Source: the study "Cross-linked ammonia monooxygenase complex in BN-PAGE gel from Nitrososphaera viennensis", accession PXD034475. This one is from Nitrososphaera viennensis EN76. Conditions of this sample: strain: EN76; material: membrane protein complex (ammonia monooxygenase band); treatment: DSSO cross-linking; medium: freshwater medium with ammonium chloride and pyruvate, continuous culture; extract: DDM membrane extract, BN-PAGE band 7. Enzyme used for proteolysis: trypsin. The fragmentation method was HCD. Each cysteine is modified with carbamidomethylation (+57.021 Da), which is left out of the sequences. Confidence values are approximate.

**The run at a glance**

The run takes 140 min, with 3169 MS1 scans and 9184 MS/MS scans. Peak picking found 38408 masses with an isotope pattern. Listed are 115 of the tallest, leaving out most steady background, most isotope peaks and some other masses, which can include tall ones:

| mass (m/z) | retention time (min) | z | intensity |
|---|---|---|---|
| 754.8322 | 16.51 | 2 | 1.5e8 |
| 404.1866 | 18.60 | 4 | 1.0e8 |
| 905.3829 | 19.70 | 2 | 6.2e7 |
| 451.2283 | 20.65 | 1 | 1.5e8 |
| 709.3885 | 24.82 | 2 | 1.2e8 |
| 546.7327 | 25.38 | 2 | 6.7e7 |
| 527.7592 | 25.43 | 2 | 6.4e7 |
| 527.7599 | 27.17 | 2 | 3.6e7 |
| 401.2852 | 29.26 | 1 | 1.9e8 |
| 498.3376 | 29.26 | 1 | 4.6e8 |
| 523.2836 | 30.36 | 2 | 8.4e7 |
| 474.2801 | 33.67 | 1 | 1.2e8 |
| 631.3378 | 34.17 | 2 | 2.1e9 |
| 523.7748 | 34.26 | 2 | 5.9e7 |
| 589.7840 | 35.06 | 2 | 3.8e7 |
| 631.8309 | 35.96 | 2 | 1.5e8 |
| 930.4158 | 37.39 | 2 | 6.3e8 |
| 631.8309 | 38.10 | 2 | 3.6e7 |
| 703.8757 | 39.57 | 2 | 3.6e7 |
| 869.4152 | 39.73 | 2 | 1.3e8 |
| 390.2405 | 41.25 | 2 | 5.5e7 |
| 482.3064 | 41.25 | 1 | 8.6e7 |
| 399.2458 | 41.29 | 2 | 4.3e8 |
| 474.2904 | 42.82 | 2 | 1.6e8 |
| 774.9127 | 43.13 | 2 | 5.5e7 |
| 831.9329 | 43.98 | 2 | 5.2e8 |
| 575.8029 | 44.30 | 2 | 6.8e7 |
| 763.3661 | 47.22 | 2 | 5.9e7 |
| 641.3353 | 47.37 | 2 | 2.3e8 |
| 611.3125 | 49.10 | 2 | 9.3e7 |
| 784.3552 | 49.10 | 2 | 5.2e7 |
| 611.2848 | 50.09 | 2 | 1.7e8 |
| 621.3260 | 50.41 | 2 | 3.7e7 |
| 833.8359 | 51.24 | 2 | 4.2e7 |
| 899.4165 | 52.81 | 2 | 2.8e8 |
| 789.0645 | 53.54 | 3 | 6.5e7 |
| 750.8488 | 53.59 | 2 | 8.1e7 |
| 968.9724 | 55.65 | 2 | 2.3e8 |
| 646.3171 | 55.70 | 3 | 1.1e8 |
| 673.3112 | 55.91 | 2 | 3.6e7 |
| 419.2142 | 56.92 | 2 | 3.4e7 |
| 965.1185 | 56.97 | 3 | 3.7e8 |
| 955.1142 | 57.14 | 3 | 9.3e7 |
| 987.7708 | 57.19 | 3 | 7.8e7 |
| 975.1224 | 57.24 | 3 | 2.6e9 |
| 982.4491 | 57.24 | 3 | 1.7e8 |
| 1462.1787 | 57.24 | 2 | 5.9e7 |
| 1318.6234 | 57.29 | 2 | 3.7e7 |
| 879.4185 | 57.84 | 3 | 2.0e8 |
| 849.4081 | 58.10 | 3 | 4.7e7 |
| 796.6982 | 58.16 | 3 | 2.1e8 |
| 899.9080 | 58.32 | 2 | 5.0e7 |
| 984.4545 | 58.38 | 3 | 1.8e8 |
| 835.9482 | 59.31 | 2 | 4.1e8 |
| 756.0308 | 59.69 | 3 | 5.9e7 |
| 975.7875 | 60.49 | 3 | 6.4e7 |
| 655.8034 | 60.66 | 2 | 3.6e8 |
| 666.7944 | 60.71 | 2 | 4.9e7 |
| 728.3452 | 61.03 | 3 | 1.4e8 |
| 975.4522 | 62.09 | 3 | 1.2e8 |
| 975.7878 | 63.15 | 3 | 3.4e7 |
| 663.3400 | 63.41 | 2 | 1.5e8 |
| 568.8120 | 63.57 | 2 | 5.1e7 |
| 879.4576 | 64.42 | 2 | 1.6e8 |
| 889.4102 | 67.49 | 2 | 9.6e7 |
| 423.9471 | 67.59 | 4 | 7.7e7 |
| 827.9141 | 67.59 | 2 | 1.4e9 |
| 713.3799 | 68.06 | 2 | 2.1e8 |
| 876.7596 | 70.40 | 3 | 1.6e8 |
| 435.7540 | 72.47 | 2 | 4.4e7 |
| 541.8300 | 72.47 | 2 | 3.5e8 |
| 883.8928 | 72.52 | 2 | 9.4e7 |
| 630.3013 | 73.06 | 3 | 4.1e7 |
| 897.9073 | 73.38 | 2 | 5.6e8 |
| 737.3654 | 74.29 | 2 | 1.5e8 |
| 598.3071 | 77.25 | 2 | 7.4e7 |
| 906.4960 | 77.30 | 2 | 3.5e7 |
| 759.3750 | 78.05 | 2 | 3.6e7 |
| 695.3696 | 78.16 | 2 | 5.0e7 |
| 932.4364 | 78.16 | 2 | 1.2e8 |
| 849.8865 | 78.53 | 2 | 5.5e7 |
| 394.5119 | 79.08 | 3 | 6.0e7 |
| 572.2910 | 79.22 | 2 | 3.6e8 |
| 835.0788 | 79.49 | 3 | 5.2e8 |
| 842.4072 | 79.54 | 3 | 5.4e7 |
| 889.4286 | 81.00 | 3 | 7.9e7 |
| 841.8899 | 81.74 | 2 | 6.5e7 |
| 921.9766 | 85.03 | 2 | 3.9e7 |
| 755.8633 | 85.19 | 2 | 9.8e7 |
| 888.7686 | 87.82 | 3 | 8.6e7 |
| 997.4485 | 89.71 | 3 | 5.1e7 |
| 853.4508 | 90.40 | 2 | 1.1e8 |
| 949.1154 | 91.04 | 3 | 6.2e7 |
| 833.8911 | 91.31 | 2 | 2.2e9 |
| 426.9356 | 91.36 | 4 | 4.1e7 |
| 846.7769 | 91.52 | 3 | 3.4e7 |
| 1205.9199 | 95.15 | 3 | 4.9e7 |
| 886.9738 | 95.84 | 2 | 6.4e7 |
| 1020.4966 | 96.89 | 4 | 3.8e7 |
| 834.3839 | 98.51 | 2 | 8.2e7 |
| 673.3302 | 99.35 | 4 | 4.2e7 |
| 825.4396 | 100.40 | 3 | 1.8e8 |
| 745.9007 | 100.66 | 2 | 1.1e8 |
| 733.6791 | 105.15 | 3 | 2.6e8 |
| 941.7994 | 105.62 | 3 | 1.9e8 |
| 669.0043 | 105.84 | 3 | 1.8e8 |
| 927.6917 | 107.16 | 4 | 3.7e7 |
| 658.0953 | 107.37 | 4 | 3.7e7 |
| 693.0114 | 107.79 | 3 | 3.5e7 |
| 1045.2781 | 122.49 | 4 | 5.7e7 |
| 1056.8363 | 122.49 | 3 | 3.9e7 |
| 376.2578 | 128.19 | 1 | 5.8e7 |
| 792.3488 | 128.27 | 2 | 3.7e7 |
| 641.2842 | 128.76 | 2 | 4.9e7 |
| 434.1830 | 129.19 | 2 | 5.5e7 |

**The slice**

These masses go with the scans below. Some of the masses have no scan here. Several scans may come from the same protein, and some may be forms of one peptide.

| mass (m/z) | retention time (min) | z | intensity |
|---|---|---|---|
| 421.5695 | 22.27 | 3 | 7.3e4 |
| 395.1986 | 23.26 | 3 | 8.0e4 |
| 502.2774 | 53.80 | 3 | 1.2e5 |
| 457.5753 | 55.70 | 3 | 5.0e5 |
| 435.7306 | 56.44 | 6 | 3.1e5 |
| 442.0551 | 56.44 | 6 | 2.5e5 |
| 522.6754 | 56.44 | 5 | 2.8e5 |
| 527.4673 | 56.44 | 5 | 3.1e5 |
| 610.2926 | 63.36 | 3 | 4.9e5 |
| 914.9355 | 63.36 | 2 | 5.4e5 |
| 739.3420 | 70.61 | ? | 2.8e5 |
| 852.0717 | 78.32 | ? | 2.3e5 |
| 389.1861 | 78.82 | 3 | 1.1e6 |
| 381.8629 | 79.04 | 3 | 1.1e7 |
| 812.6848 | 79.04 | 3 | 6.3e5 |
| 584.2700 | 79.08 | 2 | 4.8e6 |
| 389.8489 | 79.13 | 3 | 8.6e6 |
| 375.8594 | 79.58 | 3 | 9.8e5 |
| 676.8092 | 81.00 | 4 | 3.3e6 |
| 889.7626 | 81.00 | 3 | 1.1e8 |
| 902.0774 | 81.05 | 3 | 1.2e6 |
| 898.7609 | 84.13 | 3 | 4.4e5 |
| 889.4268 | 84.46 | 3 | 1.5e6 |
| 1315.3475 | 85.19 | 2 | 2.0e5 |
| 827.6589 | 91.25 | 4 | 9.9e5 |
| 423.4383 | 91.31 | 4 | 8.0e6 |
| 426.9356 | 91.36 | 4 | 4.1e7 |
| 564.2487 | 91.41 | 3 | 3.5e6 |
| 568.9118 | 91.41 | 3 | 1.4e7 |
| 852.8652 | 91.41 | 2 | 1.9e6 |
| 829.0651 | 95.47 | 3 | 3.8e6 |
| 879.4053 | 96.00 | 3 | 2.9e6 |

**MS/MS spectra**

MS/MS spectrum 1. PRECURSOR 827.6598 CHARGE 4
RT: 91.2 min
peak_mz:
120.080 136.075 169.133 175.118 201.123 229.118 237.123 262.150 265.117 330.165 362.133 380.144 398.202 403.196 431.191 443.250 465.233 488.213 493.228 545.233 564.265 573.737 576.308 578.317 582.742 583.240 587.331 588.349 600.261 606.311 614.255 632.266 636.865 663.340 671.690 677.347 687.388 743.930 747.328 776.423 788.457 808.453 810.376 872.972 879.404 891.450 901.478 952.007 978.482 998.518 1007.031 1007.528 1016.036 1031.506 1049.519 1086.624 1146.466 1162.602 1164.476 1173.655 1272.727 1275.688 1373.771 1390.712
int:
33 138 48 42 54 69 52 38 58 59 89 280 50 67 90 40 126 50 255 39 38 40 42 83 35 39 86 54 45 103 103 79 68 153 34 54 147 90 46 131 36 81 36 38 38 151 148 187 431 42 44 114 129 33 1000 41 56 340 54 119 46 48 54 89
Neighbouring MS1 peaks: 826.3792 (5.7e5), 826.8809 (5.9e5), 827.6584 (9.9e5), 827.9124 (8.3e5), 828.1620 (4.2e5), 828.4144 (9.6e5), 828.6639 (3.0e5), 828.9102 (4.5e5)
Leading candidate: none found

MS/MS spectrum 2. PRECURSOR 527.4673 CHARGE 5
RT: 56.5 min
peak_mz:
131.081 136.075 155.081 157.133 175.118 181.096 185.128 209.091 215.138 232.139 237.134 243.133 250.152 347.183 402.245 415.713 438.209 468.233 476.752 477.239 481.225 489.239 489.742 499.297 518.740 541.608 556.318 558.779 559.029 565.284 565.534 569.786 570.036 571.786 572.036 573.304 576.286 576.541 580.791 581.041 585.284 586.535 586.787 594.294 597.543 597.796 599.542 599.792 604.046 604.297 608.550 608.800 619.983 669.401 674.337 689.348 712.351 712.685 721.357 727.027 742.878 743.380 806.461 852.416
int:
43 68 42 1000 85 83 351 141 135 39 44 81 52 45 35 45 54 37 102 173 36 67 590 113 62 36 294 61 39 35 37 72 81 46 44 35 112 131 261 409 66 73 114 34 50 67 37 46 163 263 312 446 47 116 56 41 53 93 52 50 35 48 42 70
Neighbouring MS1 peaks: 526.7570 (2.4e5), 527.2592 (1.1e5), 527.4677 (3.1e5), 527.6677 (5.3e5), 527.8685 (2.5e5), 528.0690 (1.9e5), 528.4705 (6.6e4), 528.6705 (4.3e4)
Leading candidate: ALEPGTYHVHTQLNIEHIGPGLGR + an aluminium ion in place of three protons (+23.958 Da) (site open), 40%
Assignments:
136.075 → Y immonium
157.133 → a2
175.118 → y1
185.128 → b2
232.139 → y2
250.152 → y5(2+)
402.245 → y4
499.297 → y5
556.318 → y6
585.284 → y11-NH3(2+)
669.401 → y7
806.461 → y8

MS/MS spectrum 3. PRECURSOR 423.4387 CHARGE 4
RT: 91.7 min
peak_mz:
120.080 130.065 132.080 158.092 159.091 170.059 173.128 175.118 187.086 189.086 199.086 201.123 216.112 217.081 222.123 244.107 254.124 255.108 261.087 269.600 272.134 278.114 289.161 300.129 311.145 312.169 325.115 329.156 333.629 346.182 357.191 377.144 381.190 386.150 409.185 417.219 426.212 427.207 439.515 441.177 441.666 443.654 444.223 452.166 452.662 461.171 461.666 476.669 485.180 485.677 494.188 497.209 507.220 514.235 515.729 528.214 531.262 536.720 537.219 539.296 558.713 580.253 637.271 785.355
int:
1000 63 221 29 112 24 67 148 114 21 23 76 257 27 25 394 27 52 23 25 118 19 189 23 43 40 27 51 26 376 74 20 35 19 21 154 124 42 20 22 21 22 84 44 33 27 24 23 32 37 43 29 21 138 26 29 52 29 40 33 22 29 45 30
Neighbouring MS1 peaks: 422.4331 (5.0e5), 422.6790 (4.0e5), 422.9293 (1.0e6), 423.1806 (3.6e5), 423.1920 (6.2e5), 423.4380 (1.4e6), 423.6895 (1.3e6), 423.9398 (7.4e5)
Leading candidate: GWLSLFSESENAGNR plus an aluminium ion in place of three protons (+23.958 Da), site not determined, 90%
Assignments:
120.080 → F immonium
158.092 → y1-NH3
159.091 → W immonium
173.128 → LS-CO internal
175.118 → y1
189.086 → SE-CO internal
201.123 → LS internal
216.112 → a2
217.081 → SE internal
244.107 → b2
272.134 → y2-NH3
289.161 → y2
329.156 → y3-NH3
346.182 → y3
357.191 → b3
409.185 → y14(4+)
417.219 → y4
426.212 → b4-H2O
441.666 → y8-H2O(2+)
444.223 → b4
485.180 → y9-H2O(2+)
485.677 → y9-NH3(2+)
494.188 → y9(2+)
514.235 → y5-NH3
531.262 → y5
539.296 → b5-H2O
558.713 → y10-H2O(2+)

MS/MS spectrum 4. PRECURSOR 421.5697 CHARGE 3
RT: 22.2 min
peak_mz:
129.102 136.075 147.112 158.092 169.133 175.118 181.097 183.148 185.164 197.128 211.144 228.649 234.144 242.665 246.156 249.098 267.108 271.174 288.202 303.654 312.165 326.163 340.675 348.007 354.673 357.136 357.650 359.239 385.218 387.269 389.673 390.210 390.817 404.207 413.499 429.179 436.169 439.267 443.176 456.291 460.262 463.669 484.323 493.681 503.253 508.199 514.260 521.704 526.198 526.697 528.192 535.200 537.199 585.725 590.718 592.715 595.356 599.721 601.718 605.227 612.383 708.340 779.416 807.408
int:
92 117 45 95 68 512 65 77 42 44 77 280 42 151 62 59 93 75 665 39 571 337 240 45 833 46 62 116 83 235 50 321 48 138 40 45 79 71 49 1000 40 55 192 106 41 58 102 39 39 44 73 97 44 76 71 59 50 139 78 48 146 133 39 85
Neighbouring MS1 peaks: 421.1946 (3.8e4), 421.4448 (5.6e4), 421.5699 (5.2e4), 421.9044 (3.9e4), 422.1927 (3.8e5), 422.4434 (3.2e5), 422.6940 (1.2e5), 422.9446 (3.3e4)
Leading candidate: LRDEHGVPLAR, 99%
Assignments:
158.092 → y1-NH3
169.133 → VP-CO internal
175.118 → y1
183.148 → PL-CO internal
197.128 → VP internal
211.144 → PL internal
228.649 → y4(2+)
246.156 → y2
249.098 → EH-H2O internal
267.108 → EH internal
326.163 → b5(2+)
354.673 → b6(2+)
359.239 → y3
385.218 → b3
404.207 → b7(2+)
439.267 → y4-NH3
456.291 → y4
514.260 → b4
595.356 → y6-NH3
612.383 → y6
708.340 → b6
779.416 → a7
807.408 → b7

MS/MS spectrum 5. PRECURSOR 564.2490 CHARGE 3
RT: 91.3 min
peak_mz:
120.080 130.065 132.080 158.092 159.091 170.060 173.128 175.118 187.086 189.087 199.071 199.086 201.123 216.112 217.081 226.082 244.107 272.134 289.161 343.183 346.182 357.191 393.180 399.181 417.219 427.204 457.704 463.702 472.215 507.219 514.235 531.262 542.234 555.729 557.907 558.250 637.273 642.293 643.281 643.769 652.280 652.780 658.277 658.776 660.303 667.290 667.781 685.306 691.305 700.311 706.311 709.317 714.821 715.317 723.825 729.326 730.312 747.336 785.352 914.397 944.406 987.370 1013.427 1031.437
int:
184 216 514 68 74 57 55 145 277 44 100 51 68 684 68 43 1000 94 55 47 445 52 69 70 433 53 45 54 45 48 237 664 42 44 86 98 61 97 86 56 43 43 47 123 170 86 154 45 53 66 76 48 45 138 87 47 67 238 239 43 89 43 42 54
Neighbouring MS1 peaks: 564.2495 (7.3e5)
Same neutral mass as scan 3, at another charge and at about the same time. Recurring here: that scan's b2, b3, y1, y2, y3, y4 and y5.
Leading candidate: GWLSLFSESENAGNR with an aluminium ion in place of three protons (+23.958 Da) (unlocalised), 90%
Assignments:
120.080 → F immonium
158.092 → y1-NH3
159.091 → W immonium
173.128 → LS-CO internal
175.118 → y1
189.087 → SE-CO internal
199.071 → SE-H2O internal
201.123 → LS internal
216.112 → a2
217.081 → SE internal
244.107 → b2
272.134 → y2-NH3
289.161 → y2
346.182 → y3
357.191 → b3
417.219 → y4
514.235 → y5-NH3
531.262 → y5
558.250 → prec-H2O(3+)
642.293 → y6-H2O
643.281 → y6-NH3
658.776 → y12-H2O(2+)
660.303 → y6
667.781 → y12(2+)
715.317 → y13-H2O(2+)
729.326 → y7-H2O
730.312 → y7-NH3
747.336 → y7
944.406 → b8
987.370 → y9
1013.427 → b9-H2O
1031.437 → b9

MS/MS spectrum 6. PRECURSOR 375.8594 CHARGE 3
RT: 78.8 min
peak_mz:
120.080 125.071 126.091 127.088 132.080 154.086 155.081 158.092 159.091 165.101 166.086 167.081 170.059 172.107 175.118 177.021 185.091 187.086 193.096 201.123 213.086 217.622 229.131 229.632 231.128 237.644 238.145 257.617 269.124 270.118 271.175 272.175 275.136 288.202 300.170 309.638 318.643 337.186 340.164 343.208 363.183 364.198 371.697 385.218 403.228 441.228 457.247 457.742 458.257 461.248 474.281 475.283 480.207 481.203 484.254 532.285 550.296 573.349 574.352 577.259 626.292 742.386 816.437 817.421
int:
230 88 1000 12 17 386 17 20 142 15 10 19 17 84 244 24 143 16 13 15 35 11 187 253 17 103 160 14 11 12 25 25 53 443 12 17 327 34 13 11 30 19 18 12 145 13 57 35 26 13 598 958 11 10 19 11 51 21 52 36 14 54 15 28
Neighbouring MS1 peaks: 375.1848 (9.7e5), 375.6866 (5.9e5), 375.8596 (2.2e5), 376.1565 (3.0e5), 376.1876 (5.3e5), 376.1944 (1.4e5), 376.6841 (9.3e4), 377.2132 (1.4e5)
Leading candidate: no reliable match

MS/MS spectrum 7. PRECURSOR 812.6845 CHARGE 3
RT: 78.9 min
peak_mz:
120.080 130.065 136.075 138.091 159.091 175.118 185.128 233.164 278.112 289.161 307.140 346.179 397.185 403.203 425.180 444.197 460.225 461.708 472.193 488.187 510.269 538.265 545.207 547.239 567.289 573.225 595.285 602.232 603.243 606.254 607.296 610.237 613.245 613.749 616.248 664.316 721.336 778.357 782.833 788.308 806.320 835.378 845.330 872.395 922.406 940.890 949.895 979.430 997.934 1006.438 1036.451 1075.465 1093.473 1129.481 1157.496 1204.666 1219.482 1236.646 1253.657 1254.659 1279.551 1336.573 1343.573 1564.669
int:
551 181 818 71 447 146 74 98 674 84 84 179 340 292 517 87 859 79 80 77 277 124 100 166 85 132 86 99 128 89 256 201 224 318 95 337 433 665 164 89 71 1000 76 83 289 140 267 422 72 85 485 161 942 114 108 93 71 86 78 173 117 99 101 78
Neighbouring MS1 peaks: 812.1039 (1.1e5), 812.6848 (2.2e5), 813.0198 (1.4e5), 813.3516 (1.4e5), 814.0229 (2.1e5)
Leading candidate: GGYFIGGGYGGGGGWGGGSGGGGFGGGGGR, 99%
Assignments:
120.080 → F immonium
136.075 → Y immonium
159.091 → W immonium
175.118 → y1
278.112 → b3
289.161 → y3
346.179 → y4
397.185 → a4
403.203 → y5
425.180 → b4
460.225 → y6
461.708 → y12(2+)
510.269 → a5
538.265 → b5
547.239 → y15(2+)
567.289 → a6
595.285 → b6
607.296 → y7
664.316 → y8
721.336 → y9
778.357 → y10
782.833 → y21(2+)
835.378 → y11
872.395 → b9
922.406 → y12
940.890 → y25-H2O(2+)
949.895 → y25(2+)
979.430 → y13
1006.438 → y26(2+)
1036.451 → y14
1075.465 → y15-H2O
1093.473 → y15
1157.496 → b14
1279.551 → y16
1336.573 → y17
1343.573 → b15
1564.669 → y21

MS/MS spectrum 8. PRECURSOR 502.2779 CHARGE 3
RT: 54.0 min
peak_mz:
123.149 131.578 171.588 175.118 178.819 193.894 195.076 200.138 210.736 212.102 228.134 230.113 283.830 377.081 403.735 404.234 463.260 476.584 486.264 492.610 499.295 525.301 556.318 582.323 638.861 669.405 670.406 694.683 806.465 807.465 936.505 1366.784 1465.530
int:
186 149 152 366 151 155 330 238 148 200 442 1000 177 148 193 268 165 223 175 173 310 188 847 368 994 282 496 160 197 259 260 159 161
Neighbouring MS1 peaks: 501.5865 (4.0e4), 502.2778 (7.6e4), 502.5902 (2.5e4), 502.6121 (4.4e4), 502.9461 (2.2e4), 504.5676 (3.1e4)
Leading candidate: TQLNIEHIGPGLGR, 90%
Assignments:
175.118 → y1
212.102 → b2-H2O
228.134 → GLG internal
230.113 → b2
403.735 → y8(2+)
499.295 → y5
556.318 → y6
669.405 → y7
806.465 → y8

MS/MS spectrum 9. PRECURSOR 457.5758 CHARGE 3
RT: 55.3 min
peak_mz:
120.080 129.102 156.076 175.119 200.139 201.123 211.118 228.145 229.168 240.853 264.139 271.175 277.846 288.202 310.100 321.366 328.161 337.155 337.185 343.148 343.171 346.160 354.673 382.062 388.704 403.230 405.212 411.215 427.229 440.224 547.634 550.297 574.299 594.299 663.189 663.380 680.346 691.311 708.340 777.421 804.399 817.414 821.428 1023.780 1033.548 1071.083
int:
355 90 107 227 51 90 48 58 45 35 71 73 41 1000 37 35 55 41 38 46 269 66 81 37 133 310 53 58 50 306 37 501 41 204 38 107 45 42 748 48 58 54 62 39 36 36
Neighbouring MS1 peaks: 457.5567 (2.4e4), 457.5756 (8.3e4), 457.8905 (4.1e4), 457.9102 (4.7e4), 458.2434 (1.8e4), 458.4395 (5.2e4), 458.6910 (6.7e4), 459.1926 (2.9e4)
Leading candidate: ARDPPGNIFDIR, 99%
Assignments:
120.080 → F immonium
175.119 → y1
211.118 → b2-NH3
228.145 → b2
271.175 → y2-NH3
288.202 → y2
343.171 → b3
346.160 → b7-NH3(2+)
354.673 → b7(2+)
403.230 → y3
411.215 → b8(2+)
440.224 → b4
550.297 → y4
594.299 → b6
663.380 → y5
680.346 → a7
691.311 → b7-NH3
708.340 → b7
777.421 → y6
804.399 → b8-NH3
817.414 → y7-NH3
821.428 → b8

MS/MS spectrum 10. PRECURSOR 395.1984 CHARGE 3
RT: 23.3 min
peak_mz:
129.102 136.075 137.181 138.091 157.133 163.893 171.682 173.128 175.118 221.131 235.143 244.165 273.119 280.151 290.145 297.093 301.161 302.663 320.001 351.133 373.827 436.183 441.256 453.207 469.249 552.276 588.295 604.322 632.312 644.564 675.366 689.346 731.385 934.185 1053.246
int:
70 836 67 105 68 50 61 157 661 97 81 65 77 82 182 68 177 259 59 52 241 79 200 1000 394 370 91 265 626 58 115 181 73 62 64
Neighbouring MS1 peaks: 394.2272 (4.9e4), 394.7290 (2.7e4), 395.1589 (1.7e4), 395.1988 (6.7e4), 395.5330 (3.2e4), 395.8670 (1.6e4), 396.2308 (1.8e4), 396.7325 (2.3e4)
Leading candidate: GSRPAYVYDR, 99%
Assignments:
136.075 → Y immonium
175.118 → y1
273.119 → y2-NH3
290.145 → y2
301.161 → b3
436.183 → y3-NH3
441.256 → a5
453.207 → y3
469.249 → b5
552.276 → y4
604.322 → a6
632.312 → b6
731.385 → b7

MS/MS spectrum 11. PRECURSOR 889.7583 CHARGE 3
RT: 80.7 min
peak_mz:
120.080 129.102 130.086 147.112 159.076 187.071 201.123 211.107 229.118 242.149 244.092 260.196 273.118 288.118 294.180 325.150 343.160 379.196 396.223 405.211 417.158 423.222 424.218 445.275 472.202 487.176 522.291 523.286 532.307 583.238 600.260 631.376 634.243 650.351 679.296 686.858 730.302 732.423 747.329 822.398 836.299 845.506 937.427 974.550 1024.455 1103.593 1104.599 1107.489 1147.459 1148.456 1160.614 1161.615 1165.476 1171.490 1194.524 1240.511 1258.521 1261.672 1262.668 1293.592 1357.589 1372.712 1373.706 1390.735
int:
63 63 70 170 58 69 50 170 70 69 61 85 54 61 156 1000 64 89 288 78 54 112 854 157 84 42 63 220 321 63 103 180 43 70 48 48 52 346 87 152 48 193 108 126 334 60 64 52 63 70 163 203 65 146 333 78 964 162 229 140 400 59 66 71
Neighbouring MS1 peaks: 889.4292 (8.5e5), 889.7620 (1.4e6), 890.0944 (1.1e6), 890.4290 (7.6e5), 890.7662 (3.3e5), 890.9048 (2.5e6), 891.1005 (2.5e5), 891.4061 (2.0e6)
Leading candidate: IDNEQFSDN(+0.98)TLQTGEELTVSGQLK, 85%
Assignments:
120.080 → F immonium
129.102 → y1-H2O
130.086 → y1-NH3
147.112 → y1
159.076 → TG internal
187.071 → GE internal
201.123 → a2
211.107 → b2-H2O
229.118 → b2
242.149 → LQ internal
244.092 → NE internal
260.196 → y2
273.118 → SGQ internal
288.118 → TGE internal
325.150 → b3-H2O
343.160 → b3
417.158 → TGEE internal
445.275 → y4
472.202 → b4
487.176 → DNEQ internal
532.307 → y5
583.238 → b5-NH3
600.260 → b5
631.376 → y6
730.302 → b6-NH3
732.423 → y7
747.329 → b6
845.506 → y8
974.550 → y9
1103.593 → y10
1104.599 → y10+i
1147.459 → b10-H2O
1148.456 → b10-H2O+i
1160.614 → y11
1161.615 → y11+i

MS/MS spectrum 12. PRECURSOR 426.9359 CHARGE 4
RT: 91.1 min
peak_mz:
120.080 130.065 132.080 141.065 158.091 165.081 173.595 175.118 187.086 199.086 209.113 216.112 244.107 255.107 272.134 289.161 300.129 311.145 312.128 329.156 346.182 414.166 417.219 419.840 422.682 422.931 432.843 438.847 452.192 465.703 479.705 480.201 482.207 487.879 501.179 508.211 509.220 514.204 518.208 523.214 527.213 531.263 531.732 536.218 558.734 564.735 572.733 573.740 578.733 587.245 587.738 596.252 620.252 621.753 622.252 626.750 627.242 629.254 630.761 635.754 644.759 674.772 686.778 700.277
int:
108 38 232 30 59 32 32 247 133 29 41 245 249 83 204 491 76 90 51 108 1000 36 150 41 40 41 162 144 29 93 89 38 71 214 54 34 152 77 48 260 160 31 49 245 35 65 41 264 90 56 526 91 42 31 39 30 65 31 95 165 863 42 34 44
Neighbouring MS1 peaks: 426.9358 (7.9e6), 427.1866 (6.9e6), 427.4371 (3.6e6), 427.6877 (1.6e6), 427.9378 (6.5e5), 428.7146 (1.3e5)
Compared with scan 3, this peptide measures about 13.99 Da heavier. Shared peaks include scan 3's b2, y1, y2, y3, y4 and y5. Moved by the same mass, divided by the ion's charge: scan 3's y9(2+) to 501.179.
Leading candidate: GWLSLFSESENAGNR with a calcium ion in place of two protons (+37.947 Da) (unlocalised), 90%
Assignments:
120.080 → F immonium
158.091 → y1-NH3
165.081 → y3-NH3(2+)
173.595 → y3(2+)
175.118 → y1
209.113 → y4(2+)
216.112 → a2
244.107 → b2
272.134 → y2-NH3
289.161 → y2
329.156 → y3-NH3
346.182 → y3
417.219 → y4
422.682 → prec-NH3(4+)
422.931 → prec-NH3(4+)+i
501.179 → y9(2+)
531.263 → y5
622.252 → y11-H2O(2+)
674.772 → y12(2+)

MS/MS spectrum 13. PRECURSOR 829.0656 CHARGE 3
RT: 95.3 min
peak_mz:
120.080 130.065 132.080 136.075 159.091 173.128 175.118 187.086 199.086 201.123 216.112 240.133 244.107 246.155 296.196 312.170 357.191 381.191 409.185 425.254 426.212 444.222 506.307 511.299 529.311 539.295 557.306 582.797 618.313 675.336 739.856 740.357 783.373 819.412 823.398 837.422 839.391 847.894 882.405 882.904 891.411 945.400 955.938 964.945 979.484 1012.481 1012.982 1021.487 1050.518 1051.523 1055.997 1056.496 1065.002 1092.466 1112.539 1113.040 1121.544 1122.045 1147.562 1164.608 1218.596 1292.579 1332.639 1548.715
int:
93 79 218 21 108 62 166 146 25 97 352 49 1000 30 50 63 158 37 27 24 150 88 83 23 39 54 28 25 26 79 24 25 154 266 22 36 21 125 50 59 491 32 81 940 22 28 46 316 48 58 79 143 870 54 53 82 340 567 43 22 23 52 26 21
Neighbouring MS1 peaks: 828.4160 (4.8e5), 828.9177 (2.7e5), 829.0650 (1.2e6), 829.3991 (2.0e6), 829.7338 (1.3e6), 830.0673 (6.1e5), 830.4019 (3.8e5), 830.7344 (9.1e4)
Relative to scan 12, the neutral mass is about 780.46 Da heavier. The peaks in common include scan 12's b2 and y1. Shifted by that mass, divided by the ion's charge: scan 12's y9(2+) to 891.411 (y15(2+) here), y12(2+) to 1065.002 (y18(2+) here).
Leading candidate: GWLSLFSESENAGNRW(+15.99)EFLAR, 75%
Assignments:
120.080 → F immonium
159.091 → W immonium
173.128 → LS-CO internal
175.118 → y1
201.123 → LS internal
216.112 → a2
244.107 → b2
246.155 → y2
357.191 → b3
426.212 → b4-H2O
444.222 → b4
506.307 → y4
529.311 → a5
539.295 → b5-H2O
557.306 → b5
582.797 → y9(2+)
618.313 → y10(2+)
675.336 → y11(2+)
739.856 → y12(2+)
740.357 → y12(2+)+i
783.373 → y13(2+)
819.412 → y6-H2O
837.422 → y6
847.894 → y14(2+)
882.405 → y15-H2O(2+)
882.904 → y15-NH3(2+)
891.411 → y15(2+)
955.938 → y16-H2O(2+)
964.945 → y16(2+)
1012.481 → y17-H2O(2+)
1012.982 → y17-NH3(2+)
1021.487 → y17(2+)
1055.997 → y18-H2O(2+)
1056.496 → y18-NH3(2+)
1065.002 → y18(2+)
1112.539 → y19-H2O(2+)
1113.040 → y19-NH3(2+)
1121.544 → y19(2+)
1122.045 → y19(2+)+i
1147.562 → y9-NH3
1218.596 → y10-NH3
1332.639 → y11-NH3
1548.715 → y13-NH3

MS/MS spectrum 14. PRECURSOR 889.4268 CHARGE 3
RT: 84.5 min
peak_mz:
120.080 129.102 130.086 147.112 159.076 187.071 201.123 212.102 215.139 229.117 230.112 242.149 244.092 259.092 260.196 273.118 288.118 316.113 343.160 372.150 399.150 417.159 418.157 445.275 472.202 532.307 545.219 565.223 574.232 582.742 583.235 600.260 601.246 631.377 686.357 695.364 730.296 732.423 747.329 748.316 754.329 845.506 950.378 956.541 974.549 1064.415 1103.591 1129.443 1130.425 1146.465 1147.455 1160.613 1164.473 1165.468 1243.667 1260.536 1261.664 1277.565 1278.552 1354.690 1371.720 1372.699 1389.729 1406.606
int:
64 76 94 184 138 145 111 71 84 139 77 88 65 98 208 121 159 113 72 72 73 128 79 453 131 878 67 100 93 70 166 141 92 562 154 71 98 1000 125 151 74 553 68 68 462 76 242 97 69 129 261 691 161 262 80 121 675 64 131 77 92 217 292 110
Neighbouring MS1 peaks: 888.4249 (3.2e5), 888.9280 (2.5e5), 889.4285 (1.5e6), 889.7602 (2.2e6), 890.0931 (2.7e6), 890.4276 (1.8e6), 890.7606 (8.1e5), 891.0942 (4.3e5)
Against scan 11, this peptide measures about 0.99 Da lighter. Recurring here: that scan's y4, y5, y6, y7, y8, y9, y10 and y11.
Leading candidate: IDNEQFSDNTLQTGEELTVSGQLK, 99%
Assignments:
120.080 → F immonium
129.102 → y1-H2O
130.086 → y1-NH3
147.112 → y1
159.076 → TG internal
187.071 → GE internal
201.123 → a2
212.102 → QT-H2O internal
215.139 → TL internal
229.117 → b2
230.112 → QT internal
242.149 → LQ internal
244.092 → NE internal
259.092 → EE internal
260.196 → y2
273.118 → SGQ internal
288.118 → TGE internal
316.113 → GEE internal
343.160 → b3
372.150 → NEQ internal
417.159 → TGEE internal
418.157 → SDNT internal
445.275 → y4
472.202 → b4
532.307 → y5
583.235 → b5-NH3
600.260 → b5
631.377 → y6
686.357 → y13-H2O(2+)
695.364 → y13(2+)
730.296 → b6-NH3
732.423 → y7
747.329 → b6
845.506 → y8
956.541 → y9-H2O
974.549 → y9
1103.591 → y10
1146.465 → b10-H2O
1147.455 → b10-NH3
1160.613 → y11
1164.473 → b10
1260.536 → b11-NH3
1261.664 → y12
1277.565 → b11
1372.699 → y13-NH3
1389.729 → y13

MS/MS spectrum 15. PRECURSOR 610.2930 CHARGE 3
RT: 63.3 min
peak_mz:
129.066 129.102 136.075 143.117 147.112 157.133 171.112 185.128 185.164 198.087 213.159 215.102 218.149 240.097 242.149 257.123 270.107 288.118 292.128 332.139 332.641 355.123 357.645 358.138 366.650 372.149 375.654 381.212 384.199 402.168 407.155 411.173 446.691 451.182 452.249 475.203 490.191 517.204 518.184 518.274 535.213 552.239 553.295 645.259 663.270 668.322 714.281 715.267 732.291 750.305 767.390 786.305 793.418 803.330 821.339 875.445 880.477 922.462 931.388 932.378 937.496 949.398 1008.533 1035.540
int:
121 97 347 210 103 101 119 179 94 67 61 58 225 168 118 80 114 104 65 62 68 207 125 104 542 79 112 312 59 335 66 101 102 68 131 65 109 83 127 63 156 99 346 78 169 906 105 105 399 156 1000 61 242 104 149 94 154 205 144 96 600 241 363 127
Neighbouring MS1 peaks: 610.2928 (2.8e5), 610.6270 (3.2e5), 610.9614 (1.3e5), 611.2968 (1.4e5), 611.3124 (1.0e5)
Leading candidate: QQDYQSAAGLVDTAYAK, 99%
Assignments:
129.066 → AG internal
129.102 → y1-H2O
136.075 → Y immonium
143.117 → GL-CO internal
147.112 → y1
171.112 → GL internal
185.164 → LV-CO internal
213.159 → LV internal
215.102 → VD internal
218.149 → y2
240.097 → b2-NH3
242.149 → AGL internal
257.123 → b2
270.107 → DTA-H2O internal
288.118 → DTA internal
292.128 → YQ internal
355.123 → b3-NH3
372.149 → b3
381.212 → y3
384.199 → y7(2+)
407.155 → QDY internal
451.182 → DTAY internal
452.249 → y4
517.204 → b4-H2O
518.184 → b4-NH3
535.213 → b4
553.295 → y5
645.259 → b5-H2O
663.270 → b5
668.322 → y6
732.291 → b6-H2O
750.305 → b6
767.390 → y7
803.330 → b7-H2O
821.339 → b7
880.477 → y8
931.388 → b9-H2O
932.378 → b9-NH3
937.496 → y9
949.398 → b9
1008.533 → y10

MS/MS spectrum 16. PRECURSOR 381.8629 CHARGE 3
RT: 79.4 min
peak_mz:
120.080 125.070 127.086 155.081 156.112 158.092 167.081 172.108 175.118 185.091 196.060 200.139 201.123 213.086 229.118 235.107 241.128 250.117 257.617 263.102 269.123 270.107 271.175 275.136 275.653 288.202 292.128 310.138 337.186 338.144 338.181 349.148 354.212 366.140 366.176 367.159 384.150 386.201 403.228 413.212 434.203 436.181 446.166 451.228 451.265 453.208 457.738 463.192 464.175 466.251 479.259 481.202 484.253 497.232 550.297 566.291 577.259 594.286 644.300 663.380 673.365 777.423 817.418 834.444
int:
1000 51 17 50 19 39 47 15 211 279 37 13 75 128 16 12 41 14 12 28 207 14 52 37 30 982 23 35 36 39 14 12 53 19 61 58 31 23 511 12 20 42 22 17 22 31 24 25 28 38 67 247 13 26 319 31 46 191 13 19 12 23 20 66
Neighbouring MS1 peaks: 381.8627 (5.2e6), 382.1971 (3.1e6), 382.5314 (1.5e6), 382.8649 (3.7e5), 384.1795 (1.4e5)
Compared with scan 9, the neutral mass is about 227.14 Da lighter. The peaks in common include that scan's y1, y2, y3, y4, y5 and y6. Shifted by that mass: scan 9's b4 to 213.086 (b2 here), b6 to 367.159 (b4 here), b7 to 481.202 (b5 here), b8 to 594.286 (b6 here).
Leading candidate: DPPGNIFDIR, 99%
Assignments:
120.080 → F immonium
127.086 → PG-CO internal
155.081 → PG internal
158.092 → y1-NH3
175.118 → y1
185.091 → a2
201.123 → DI-CO internal
213.086 → b2
229.118 → DI internal
235.107 → FD-CO internal
263.102 → FD internal
269.123 → PGN internal
271.175 → y2-NH3
275.653 → y4(2+)
288.202 → y2
292.128 → b3-H2O
310.138 → b3
349.148 → b4-H2O
366.176 → PPGN internal
367.159 → b4
386.201 → y3-NH3
403.228 → y3
453.208 → a5
457.738 → y8-NH3(2+)
463.192 → b5-H2O
464.175 → b5-NH3
466.251 → y8(2+)
479.259 → PPGNI internal
481.202 → b5
550.297 → y4
566.291 → a6
577.259 → b6-NH3
594.286 → b6
644.300 → PGNIFD internal
663.380 → y5
777.423 → y6
817.418 → y7-NH3
834.444 → y7

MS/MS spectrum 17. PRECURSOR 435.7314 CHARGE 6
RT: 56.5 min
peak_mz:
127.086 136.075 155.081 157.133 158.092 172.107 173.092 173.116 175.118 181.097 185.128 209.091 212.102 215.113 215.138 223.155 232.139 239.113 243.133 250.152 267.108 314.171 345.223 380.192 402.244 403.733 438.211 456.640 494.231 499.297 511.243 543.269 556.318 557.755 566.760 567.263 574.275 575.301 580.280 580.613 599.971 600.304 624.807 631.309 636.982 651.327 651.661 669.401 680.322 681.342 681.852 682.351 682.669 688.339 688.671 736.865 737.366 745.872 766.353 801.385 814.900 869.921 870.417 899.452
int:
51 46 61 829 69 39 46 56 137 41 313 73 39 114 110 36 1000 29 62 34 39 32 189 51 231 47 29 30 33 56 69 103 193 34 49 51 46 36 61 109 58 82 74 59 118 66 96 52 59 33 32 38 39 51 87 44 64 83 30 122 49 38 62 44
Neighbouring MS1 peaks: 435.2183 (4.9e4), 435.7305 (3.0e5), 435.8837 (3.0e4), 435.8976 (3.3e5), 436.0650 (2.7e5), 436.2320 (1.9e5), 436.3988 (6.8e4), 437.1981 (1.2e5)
Compared with scan 8, the neutral mass is about 1104.53 Da heavier. The peaks in common include scan 8's y1, y5, y6, y7 and y8(2+).
Leading candidate: ALEPGTYHVHTQLNIEHIGPGLGR, 90%
Assignments:
127.086 → PG-CO internal
136.075 → Y immonium
155.081 → PG internal
157.133 → a2
158.092 → y1-NH3
173.116 → y3(2+)
175.118 → y1
185.128 → b2
212.102 → GPG internal
215.113 → y2-NH3
215.138 → LE-CO internal
232.139 → y2
239.113 → HT internal
243.133 → LE internal
250.152 → y5(2+)
267.108 → EH internal
314.171 → b3
345.223 → y3
380.192 → IEH internal
402.244 → y4
403.733 → y8(2+)
494.231 → NIEH internal
499.297 → y5
556.318 → y6
669.401 → y7

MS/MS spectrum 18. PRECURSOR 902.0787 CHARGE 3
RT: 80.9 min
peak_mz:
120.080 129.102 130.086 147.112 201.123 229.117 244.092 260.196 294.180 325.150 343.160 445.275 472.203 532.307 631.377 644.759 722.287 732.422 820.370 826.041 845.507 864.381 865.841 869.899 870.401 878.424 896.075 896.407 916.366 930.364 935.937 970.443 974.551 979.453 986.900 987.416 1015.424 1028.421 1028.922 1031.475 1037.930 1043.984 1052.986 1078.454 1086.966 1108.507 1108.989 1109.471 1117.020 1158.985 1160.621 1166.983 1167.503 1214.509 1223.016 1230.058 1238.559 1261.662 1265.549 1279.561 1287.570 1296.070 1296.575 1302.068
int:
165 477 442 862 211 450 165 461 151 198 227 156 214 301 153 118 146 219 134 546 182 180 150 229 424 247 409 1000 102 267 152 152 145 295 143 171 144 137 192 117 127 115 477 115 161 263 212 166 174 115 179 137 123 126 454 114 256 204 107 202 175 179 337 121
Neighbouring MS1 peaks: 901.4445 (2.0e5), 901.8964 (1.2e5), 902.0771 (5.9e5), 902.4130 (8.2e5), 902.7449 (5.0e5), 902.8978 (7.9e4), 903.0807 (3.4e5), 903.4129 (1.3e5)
Compared with scan 14, this peptide measures about 37.96 Da heavier. The peaks in common include that scan's y4, y5, y6, y7, y8, y9, y11 and y12.
Leading candidate: IDNEQFSDNTLQTGEELTVSGQLK plus a calcium ion in place of two protons (+37.947 Da), site not determined, 90%
Assignments:
120.080 → F immonium
129.102 → y1-H2O
130.086 → y1-NH3
147.112 → y1
201.123 → a2
229.117 → b2
244.092 → NE internal
260.196 → y2
325.150 → b3-H2O
343.160 → b3
445.275 → y4
472.203 → b4
532.307 → y5
631.377 → y6
732.422 → y7
826.041 → y22(3+)
845.507 → y8
864.381 → y23(3+)
896.075 → prec-H2O(3+)
896.407 → prec-NH3(3+)
935.937 → y17(2+)
970.443 → y18-H2O(2+)
974.551 → y9
979.453 → y18(2+)
1043.984 → y19-H2O(2+)
1052.986 → y19(2+)
1108.507 → y20-NH3(2+)
1117.020 → y20(2+)
1160.621 → y11
1238.559 → y22(2+)
1261.662 → y12
1287.570 → y23-NH3(2+)
1296.070 → y23(2+)
1296.575 → y23(2+)+i

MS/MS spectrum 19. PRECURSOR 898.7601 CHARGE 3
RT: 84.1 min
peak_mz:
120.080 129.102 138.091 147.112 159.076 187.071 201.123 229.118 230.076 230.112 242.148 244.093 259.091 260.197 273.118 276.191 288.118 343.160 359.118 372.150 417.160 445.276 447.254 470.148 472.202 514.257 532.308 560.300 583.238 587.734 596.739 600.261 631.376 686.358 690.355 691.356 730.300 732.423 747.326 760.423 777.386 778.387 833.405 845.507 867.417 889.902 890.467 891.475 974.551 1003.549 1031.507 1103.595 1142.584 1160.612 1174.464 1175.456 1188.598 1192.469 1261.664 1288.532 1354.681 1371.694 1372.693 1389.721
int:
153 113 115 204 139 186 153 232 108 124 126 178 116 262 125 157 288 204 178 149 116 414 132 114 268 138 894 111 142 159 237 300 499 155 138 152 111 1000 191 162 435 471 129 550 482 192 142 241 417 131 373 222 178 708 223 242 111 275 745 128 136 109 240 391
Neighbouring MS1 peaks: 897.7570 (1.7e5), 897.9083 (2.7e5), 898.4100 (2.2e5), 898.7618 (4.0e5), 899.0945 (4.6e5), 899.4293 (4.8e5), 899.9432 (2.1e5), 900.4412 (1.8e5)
Relative to scan 14, this peptide measures about 28.00 Da heavier. Shared peaks include that scan's y6, y7, y8, y9, y10, y11, y12 and y13. Shifted by that mass: scan 14's b10 to 1192.469.
Leading candidate: IDNEQFS(+27.99)DNTLQTGEELTVSGQLK, 55%; else IDNEQFSDNT(+27.99)LQTGEELTVSGQLK, 30%
The peaks do not settle the modification site.
Assignments under the best match:
120.080 → F immonium
129.102 → y1-H2O
147.112 → y1
159.076 → TG internal
187.071 → GE internal
201.123 → a2
229.118 → b2
230.076 → DN internal
230.112 → QT internal
242.148 → LQ internal
244.093 → NE internal
259.091 → EE internal
260.197 → y2
273.118 → SGQ internal
288.118 → TGE internal
343.160 → b3
359.118 → DNE internal
372.150 → NEQ internal
417.160 → TGEE internal
445.276 → y4
472.202 → b4
532.308 → y5
583.238 → b5-NH3
600.261 → b5
631.376 → y6
686.358 → y13-H2O(2+)
730.300 → b6-NH3
732.423 → y7
747.326 → b6
845.507 → y8
974.551 → y9
1103.595 → y10
1160.612 → y11
1174.464 → b10-H2O
1175.456 → b10-NH3
1192.469 → b10
1261.664 → y12
1288.532 → b11-NH3
1372.693 → y13-NH3
1389.721 → y13

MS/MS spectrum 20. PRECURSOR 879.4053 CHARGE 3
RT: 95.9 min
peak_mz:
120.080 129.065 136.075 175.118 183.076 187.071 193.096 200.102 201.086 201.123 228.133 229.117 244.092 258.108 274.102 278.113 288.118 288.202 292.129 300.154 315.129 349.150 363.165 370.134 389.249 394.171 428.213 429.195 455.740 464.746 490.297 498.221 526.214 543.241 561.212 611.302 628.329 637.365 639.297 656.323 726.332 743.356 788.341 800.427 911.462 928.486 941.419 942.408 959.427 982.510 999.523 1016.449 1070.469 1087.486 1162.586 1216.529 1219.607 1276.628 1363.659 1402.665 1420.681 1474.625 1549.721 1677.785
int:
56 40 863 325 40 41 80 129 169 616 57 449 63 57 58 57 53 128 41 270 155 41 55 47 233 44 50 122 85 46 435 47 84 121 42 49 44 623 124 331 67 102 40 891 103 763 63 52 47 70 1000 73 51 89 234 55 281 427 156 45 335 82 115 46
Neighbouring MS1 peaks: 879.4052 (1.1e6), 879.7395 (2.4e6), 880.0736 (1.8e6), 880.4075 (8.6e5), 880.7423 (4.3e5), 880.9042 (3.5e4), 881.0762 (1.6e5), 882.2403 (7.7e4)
Leading candidate: DLAENLSSEGAEGSGGYAQYFTTIR, 99%
Assignments:
120.080 → F immonium
129.065 → GA internal
136.075 → Y immonium
175.118 → y1
183.076 → AE-H2O internal
187.071 → EG internal
200.102 → AQ internal
201.086 → AE internal
201.123 → a2
228.133 → NL internal
229.117 → b2
244.092 → EN internal
258.108 → EGA internal
274.102 → SEG internal
278.113 → GGY internal
288.202 → y2
292.129 → QY internal
300.154 → b3
315.129 → AEN internal
349.150 → GGYA internal
363.165 → YAQ internal
389.249 → y3
428.213 → LAEN internal
429.195 → b4
455.740 → y7-H2O(2+)
464.746 → y7(2+)
490.297 → y4
526.214 → b5-NH3
543.241 → b5
628.329 → a6
637.365 → y5
639.297 → b6-NH3
656.323 → b6
726.332 → b7-NH3
743.356 → b7
800.427 → y6
911.462 → y7-NH3
928.486 → y7
941.419 → b9-H2O
942.408 → b9-NH3
959.427 → b9
999.523 → y8
1016.449 → b10
1070.469 → b11-NH3
1087.486 → b11
1162.586 → y9
1216.529 → b12
1219.607 → y10
1276.628 → y11
1363.659 → y12
1402.665 → y13-H2O
1420.681 → y13
1474.625 → b16
1549.721 → y14
1677.785 → y16

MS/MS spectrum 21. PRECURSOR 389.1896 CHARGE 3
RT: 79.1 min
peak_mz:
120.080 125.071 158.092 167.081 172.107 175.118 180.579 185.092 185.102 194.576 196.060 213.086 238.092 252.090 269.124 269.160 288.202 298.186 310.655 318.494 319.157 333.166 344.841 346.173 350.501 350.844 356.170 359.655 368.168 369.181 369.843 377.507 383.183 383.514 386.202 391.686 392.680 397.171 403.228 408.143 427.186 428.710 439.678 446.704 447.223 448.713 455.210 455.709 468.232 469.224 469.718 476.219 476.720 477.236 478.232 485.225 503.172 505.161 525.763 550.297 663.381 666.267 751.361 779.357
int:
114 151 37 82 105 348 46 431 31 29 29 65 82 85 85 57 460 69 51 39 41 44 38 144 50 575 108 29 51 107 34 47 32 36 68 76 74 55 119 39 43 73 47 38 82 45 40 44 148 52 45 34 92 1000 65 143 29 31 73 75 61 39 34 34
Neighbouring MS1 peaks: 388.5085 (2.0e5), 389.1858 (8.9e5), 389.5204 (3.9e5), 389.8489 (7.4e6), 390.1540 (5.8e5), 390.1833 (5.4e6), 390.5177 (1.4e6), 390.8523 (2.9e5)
Leading candidate: no confident match

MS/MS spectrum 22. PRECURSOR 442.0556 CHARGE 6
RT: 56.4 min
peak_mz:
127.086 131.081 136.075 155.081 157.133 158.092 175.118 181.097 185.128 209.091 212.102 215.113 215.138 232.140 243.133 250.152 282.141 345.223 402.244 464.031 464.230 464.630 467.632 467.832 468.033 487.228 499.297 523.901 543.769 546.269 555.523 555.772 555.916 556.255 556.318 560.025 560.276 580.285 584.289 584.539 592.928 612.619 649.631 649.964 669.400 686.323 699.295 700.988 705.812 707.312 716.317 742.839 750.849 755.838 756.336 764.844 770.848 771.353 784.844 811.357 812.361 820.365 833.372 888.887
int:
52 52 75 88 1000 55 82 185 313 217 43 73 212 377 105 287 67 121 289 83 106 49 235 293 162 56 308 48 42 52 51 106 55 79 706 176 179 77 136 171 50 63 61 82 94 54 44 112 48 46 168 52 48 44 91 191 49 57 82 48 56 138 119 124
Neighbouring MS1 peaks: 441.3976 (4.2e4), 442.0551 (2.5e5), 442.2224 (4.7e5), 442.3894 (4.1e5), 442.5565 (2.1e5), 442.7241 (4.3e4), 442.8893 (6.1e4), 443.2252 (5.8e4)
Leading candidate: ALEPGTYHVHTQLNIEHIGPGLGR with a calcium ion in place of two protons (+37.947 Da) (unlocalised), 40%
Assignments:
127.086 → PG-CO internal
136.075 → Y immonium
155.081 → PG internal
157.133 → a2
158.092 → y1-NH3
175.118 → y1
185.128 → b2
212.102 → GPG internal
215.113 → y2-NH3
215.138 → LE-CO internal
232.140 → y2
243.133 → LE internal
250.152 → y5(2+)
345.223 → y3
402.244 → y4
487.228 → y9(2+)
499.297 → y5
543.769 → y10(2+)
556.318 → y6
669.400 → y7

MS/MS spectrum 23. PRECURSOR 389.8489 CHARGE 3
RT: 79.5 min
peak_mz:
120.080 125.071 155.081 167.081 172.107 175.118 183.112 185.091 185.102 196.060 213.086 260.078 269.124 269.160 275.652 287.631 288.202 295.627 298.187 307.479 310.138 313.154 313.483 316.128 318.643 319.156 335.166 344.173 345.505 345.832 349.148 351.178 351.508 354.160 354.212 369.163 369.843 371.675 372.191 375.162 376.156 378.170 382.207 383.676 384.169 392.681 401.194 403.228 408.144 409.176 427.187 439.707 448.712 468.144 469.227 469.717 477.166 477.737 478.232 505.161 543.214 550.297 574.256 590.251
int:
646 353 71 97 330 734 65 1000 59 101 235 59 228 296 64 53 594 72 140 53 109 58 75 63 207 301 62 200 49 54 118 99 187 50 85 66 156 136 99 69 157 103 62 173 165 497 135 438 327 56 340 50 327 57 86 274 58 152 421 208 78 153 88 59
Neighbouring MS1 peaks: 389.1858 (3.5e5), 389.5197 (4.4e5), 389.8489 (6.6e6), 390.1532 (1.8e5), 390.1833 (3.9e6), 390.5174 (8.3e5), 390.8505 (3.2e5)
Against scan 16, the neutral mass is about 23.96 Da heavier. Recurring here: scan 16's b2, b3, y1 and y2. Moved by the same mass, divided by the ion's charge: scan 16's y3 to 427.187, y4 to 574.256, y4(2+) to 287.631, y8(2+) to 478.232.
Leading candidate: DPPGNIFDIR + an aluminium ion in place of three protons (+23.958 Da) (site open), 90%
Assignments:
120.080 → F immonium
155.081 → PG internal
175.118 → y1
185.091 → a2
213.086 → b2
269.124 → PGN internal
287.631 → y4(2+)
288.202 → y2
310.138 → b3
319.156 → y8(3+)
335.166 → y5-H2O(2+)
344.173 → y5(2+)
349.148 → b4-H2O
351.508 → y9(3+)
382.207 → PGNI internal
392.681 → y6-NH3(2+)
401.194 → y6(2+)
409.176 → y3-H2O
427.187 → y3
469.227 → y8-H2O(2+)
469.717 → y8-NH3(2+)
478.232 → y8(2+)
574.256 → y4

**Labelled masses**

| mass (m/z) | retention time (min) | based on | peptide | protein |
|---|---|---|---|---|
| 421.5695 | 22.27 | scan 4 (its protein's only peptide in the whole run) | LRDEHGVPLAR | rps15p (rests on one peptide) |
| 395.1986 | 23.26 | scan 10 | GSRPAYVYDR | TPM domain-containing protein (A0A060HHE5) |
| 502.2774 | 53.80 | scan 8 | TQLNIEHIGPGLGR | amoB |
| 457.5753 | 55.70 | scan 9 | ARDPPGNIFDIR | amoB |
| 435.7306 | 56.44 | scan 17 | ALEPGTYHVHTQLNIEHIGPGLGR | amoB |
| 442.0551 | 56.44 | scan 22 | ALEPGTYHVHTQLNIEHIGPGLGR with a calcium ion in place of two protons (+37.947 Da); the site is not settled (only a guess) | amoB, if the peptide is right |
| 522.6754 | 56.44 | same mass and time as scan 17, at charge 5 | ALEPGTYHVHTQLNIEHIGPGLGR | amoB |
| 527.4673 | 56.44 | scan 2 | ALEPGTYHVHTQLNIEHIGPGLGR, carrying an aluminium ion in place of three protons (+23.958 Da) at an undetermined site (only a guess) | amoB, if the peptide is right |
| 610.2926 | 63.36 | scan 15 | QQDYQSAAGLVDTAYAK | Putative iron/lead transporter (A0A060HJ83) |
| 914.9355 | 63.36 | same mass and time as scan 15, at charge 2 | QQDYQSAAGLVDTAYAK | Putative iron/lead transporter (A0A060HJ83) |
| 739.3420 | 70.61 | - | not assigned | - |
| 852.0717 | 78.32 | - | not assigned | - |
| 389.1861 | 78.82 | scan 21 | not assigned | - |
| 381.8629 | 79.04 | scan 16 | DPPGNIFDIR | amoB |
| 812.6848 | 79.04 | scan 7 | GGYFIGGGYGGGGGWGGGSGGGGFGGGGGR | TPM domain-containing protein (A0A060HHE5) |
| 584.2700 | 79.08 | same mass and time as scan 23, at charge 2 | DPPGNIFDIR with an aluminium ion in place of three protons (+23.958 Da); the site is not settled | amoB |
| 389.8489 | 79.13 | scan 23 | DPPGNIFDIR and an aluminium ion in place of three protons (+23.958 Da), position not fixed by the fragments | amoB |
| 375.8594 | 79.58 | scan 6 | not assigned | - |
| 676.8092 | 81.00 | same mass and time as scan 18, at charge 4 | IDNEQFSDNTLQTGEELTVSGQLK and a calcium ion in place of two protons (+37.947 Da), position not fixed by the fragments | amoB |
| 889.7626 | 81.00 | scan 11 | IDNEQFSDN(+0.98)TLQTGEELTVSGQLK | amoB |
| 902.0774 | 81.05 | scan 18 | IDNEQFSDNTLQTGEELTVSGQLK + a calcium ion in place of two protons (+37.947 Da) (site open) | amoB |
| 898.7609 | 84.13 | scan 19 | IDNEQFS(+27.99)DNTLQTGEELTVSGQLK (site uncertain) | amoB |
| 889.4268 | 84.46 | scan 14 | IDNEQFSDNTLQTGEELTVSGQLK | amoB |
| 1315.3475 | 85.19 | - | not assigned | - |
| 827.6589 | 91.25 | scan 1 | not assigned | - |
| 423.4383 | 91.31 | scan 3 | GWLSLFSESENAGNR plus an aluminium ion in place of three protons (+23.958 Da), site not determined | amoB |
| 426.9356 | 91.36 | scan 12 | GWLSLFSESENAGNR with a calcium ion in place of two protons (+37.947 Da); the site is not settled | amoB |
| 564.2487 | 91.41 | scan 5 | GWLSLFSESENAGNR + an aluminium ion in place of three protons (+23.958 Da) (site open) | amoB |
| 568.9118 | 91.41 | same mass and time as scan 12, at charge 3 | GWLSLFSESENAGNR, carrying a calcium ion in place of two protons (+37.947 Da) at an undetermined site | amoB |
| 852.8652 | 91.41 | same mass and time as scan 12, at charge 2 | GWLSLFSESENAGNR with a calcium ion in place of two protons (+37.947 Da); the site is not settled | amoB |
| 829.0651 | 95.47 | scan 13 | GWLSLFSESENAGNRW(+15.99)EFLAR (uncertain) | amoB, if the peptide is right |
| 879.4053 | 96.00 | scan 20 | DLAENLSSEGAEGSGGYAQYFTTIR | Putative iron/lead transporter (A0A060HJ83) |

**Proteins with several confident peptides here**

- Scans 3, 5, 8, 9, 11, 12, 14, 16, 17, 18, 19 and 23: 6 peptides of Ammonia monooxygenase subunit B (amoB, A0A060HVN7). These scans cover residues 44-67, 76-90, 95-106 and 119-142 of its 185 residues. Scans 2, 13 and 22 may belong here too.
- Scans 7 and 10: 2 peptides of TPM domain-containing protein (NVIE_017510, A0A060HHE5). These scans cover residues 39-48 and 251-280 of its 288 residues.
- Scans 15 and 20: 2 peptides of Putative iron/lead transporter (NVIE_013460, A0A060HJ83). These scans cover residues 159-175 and 222-246 of its 787 residues.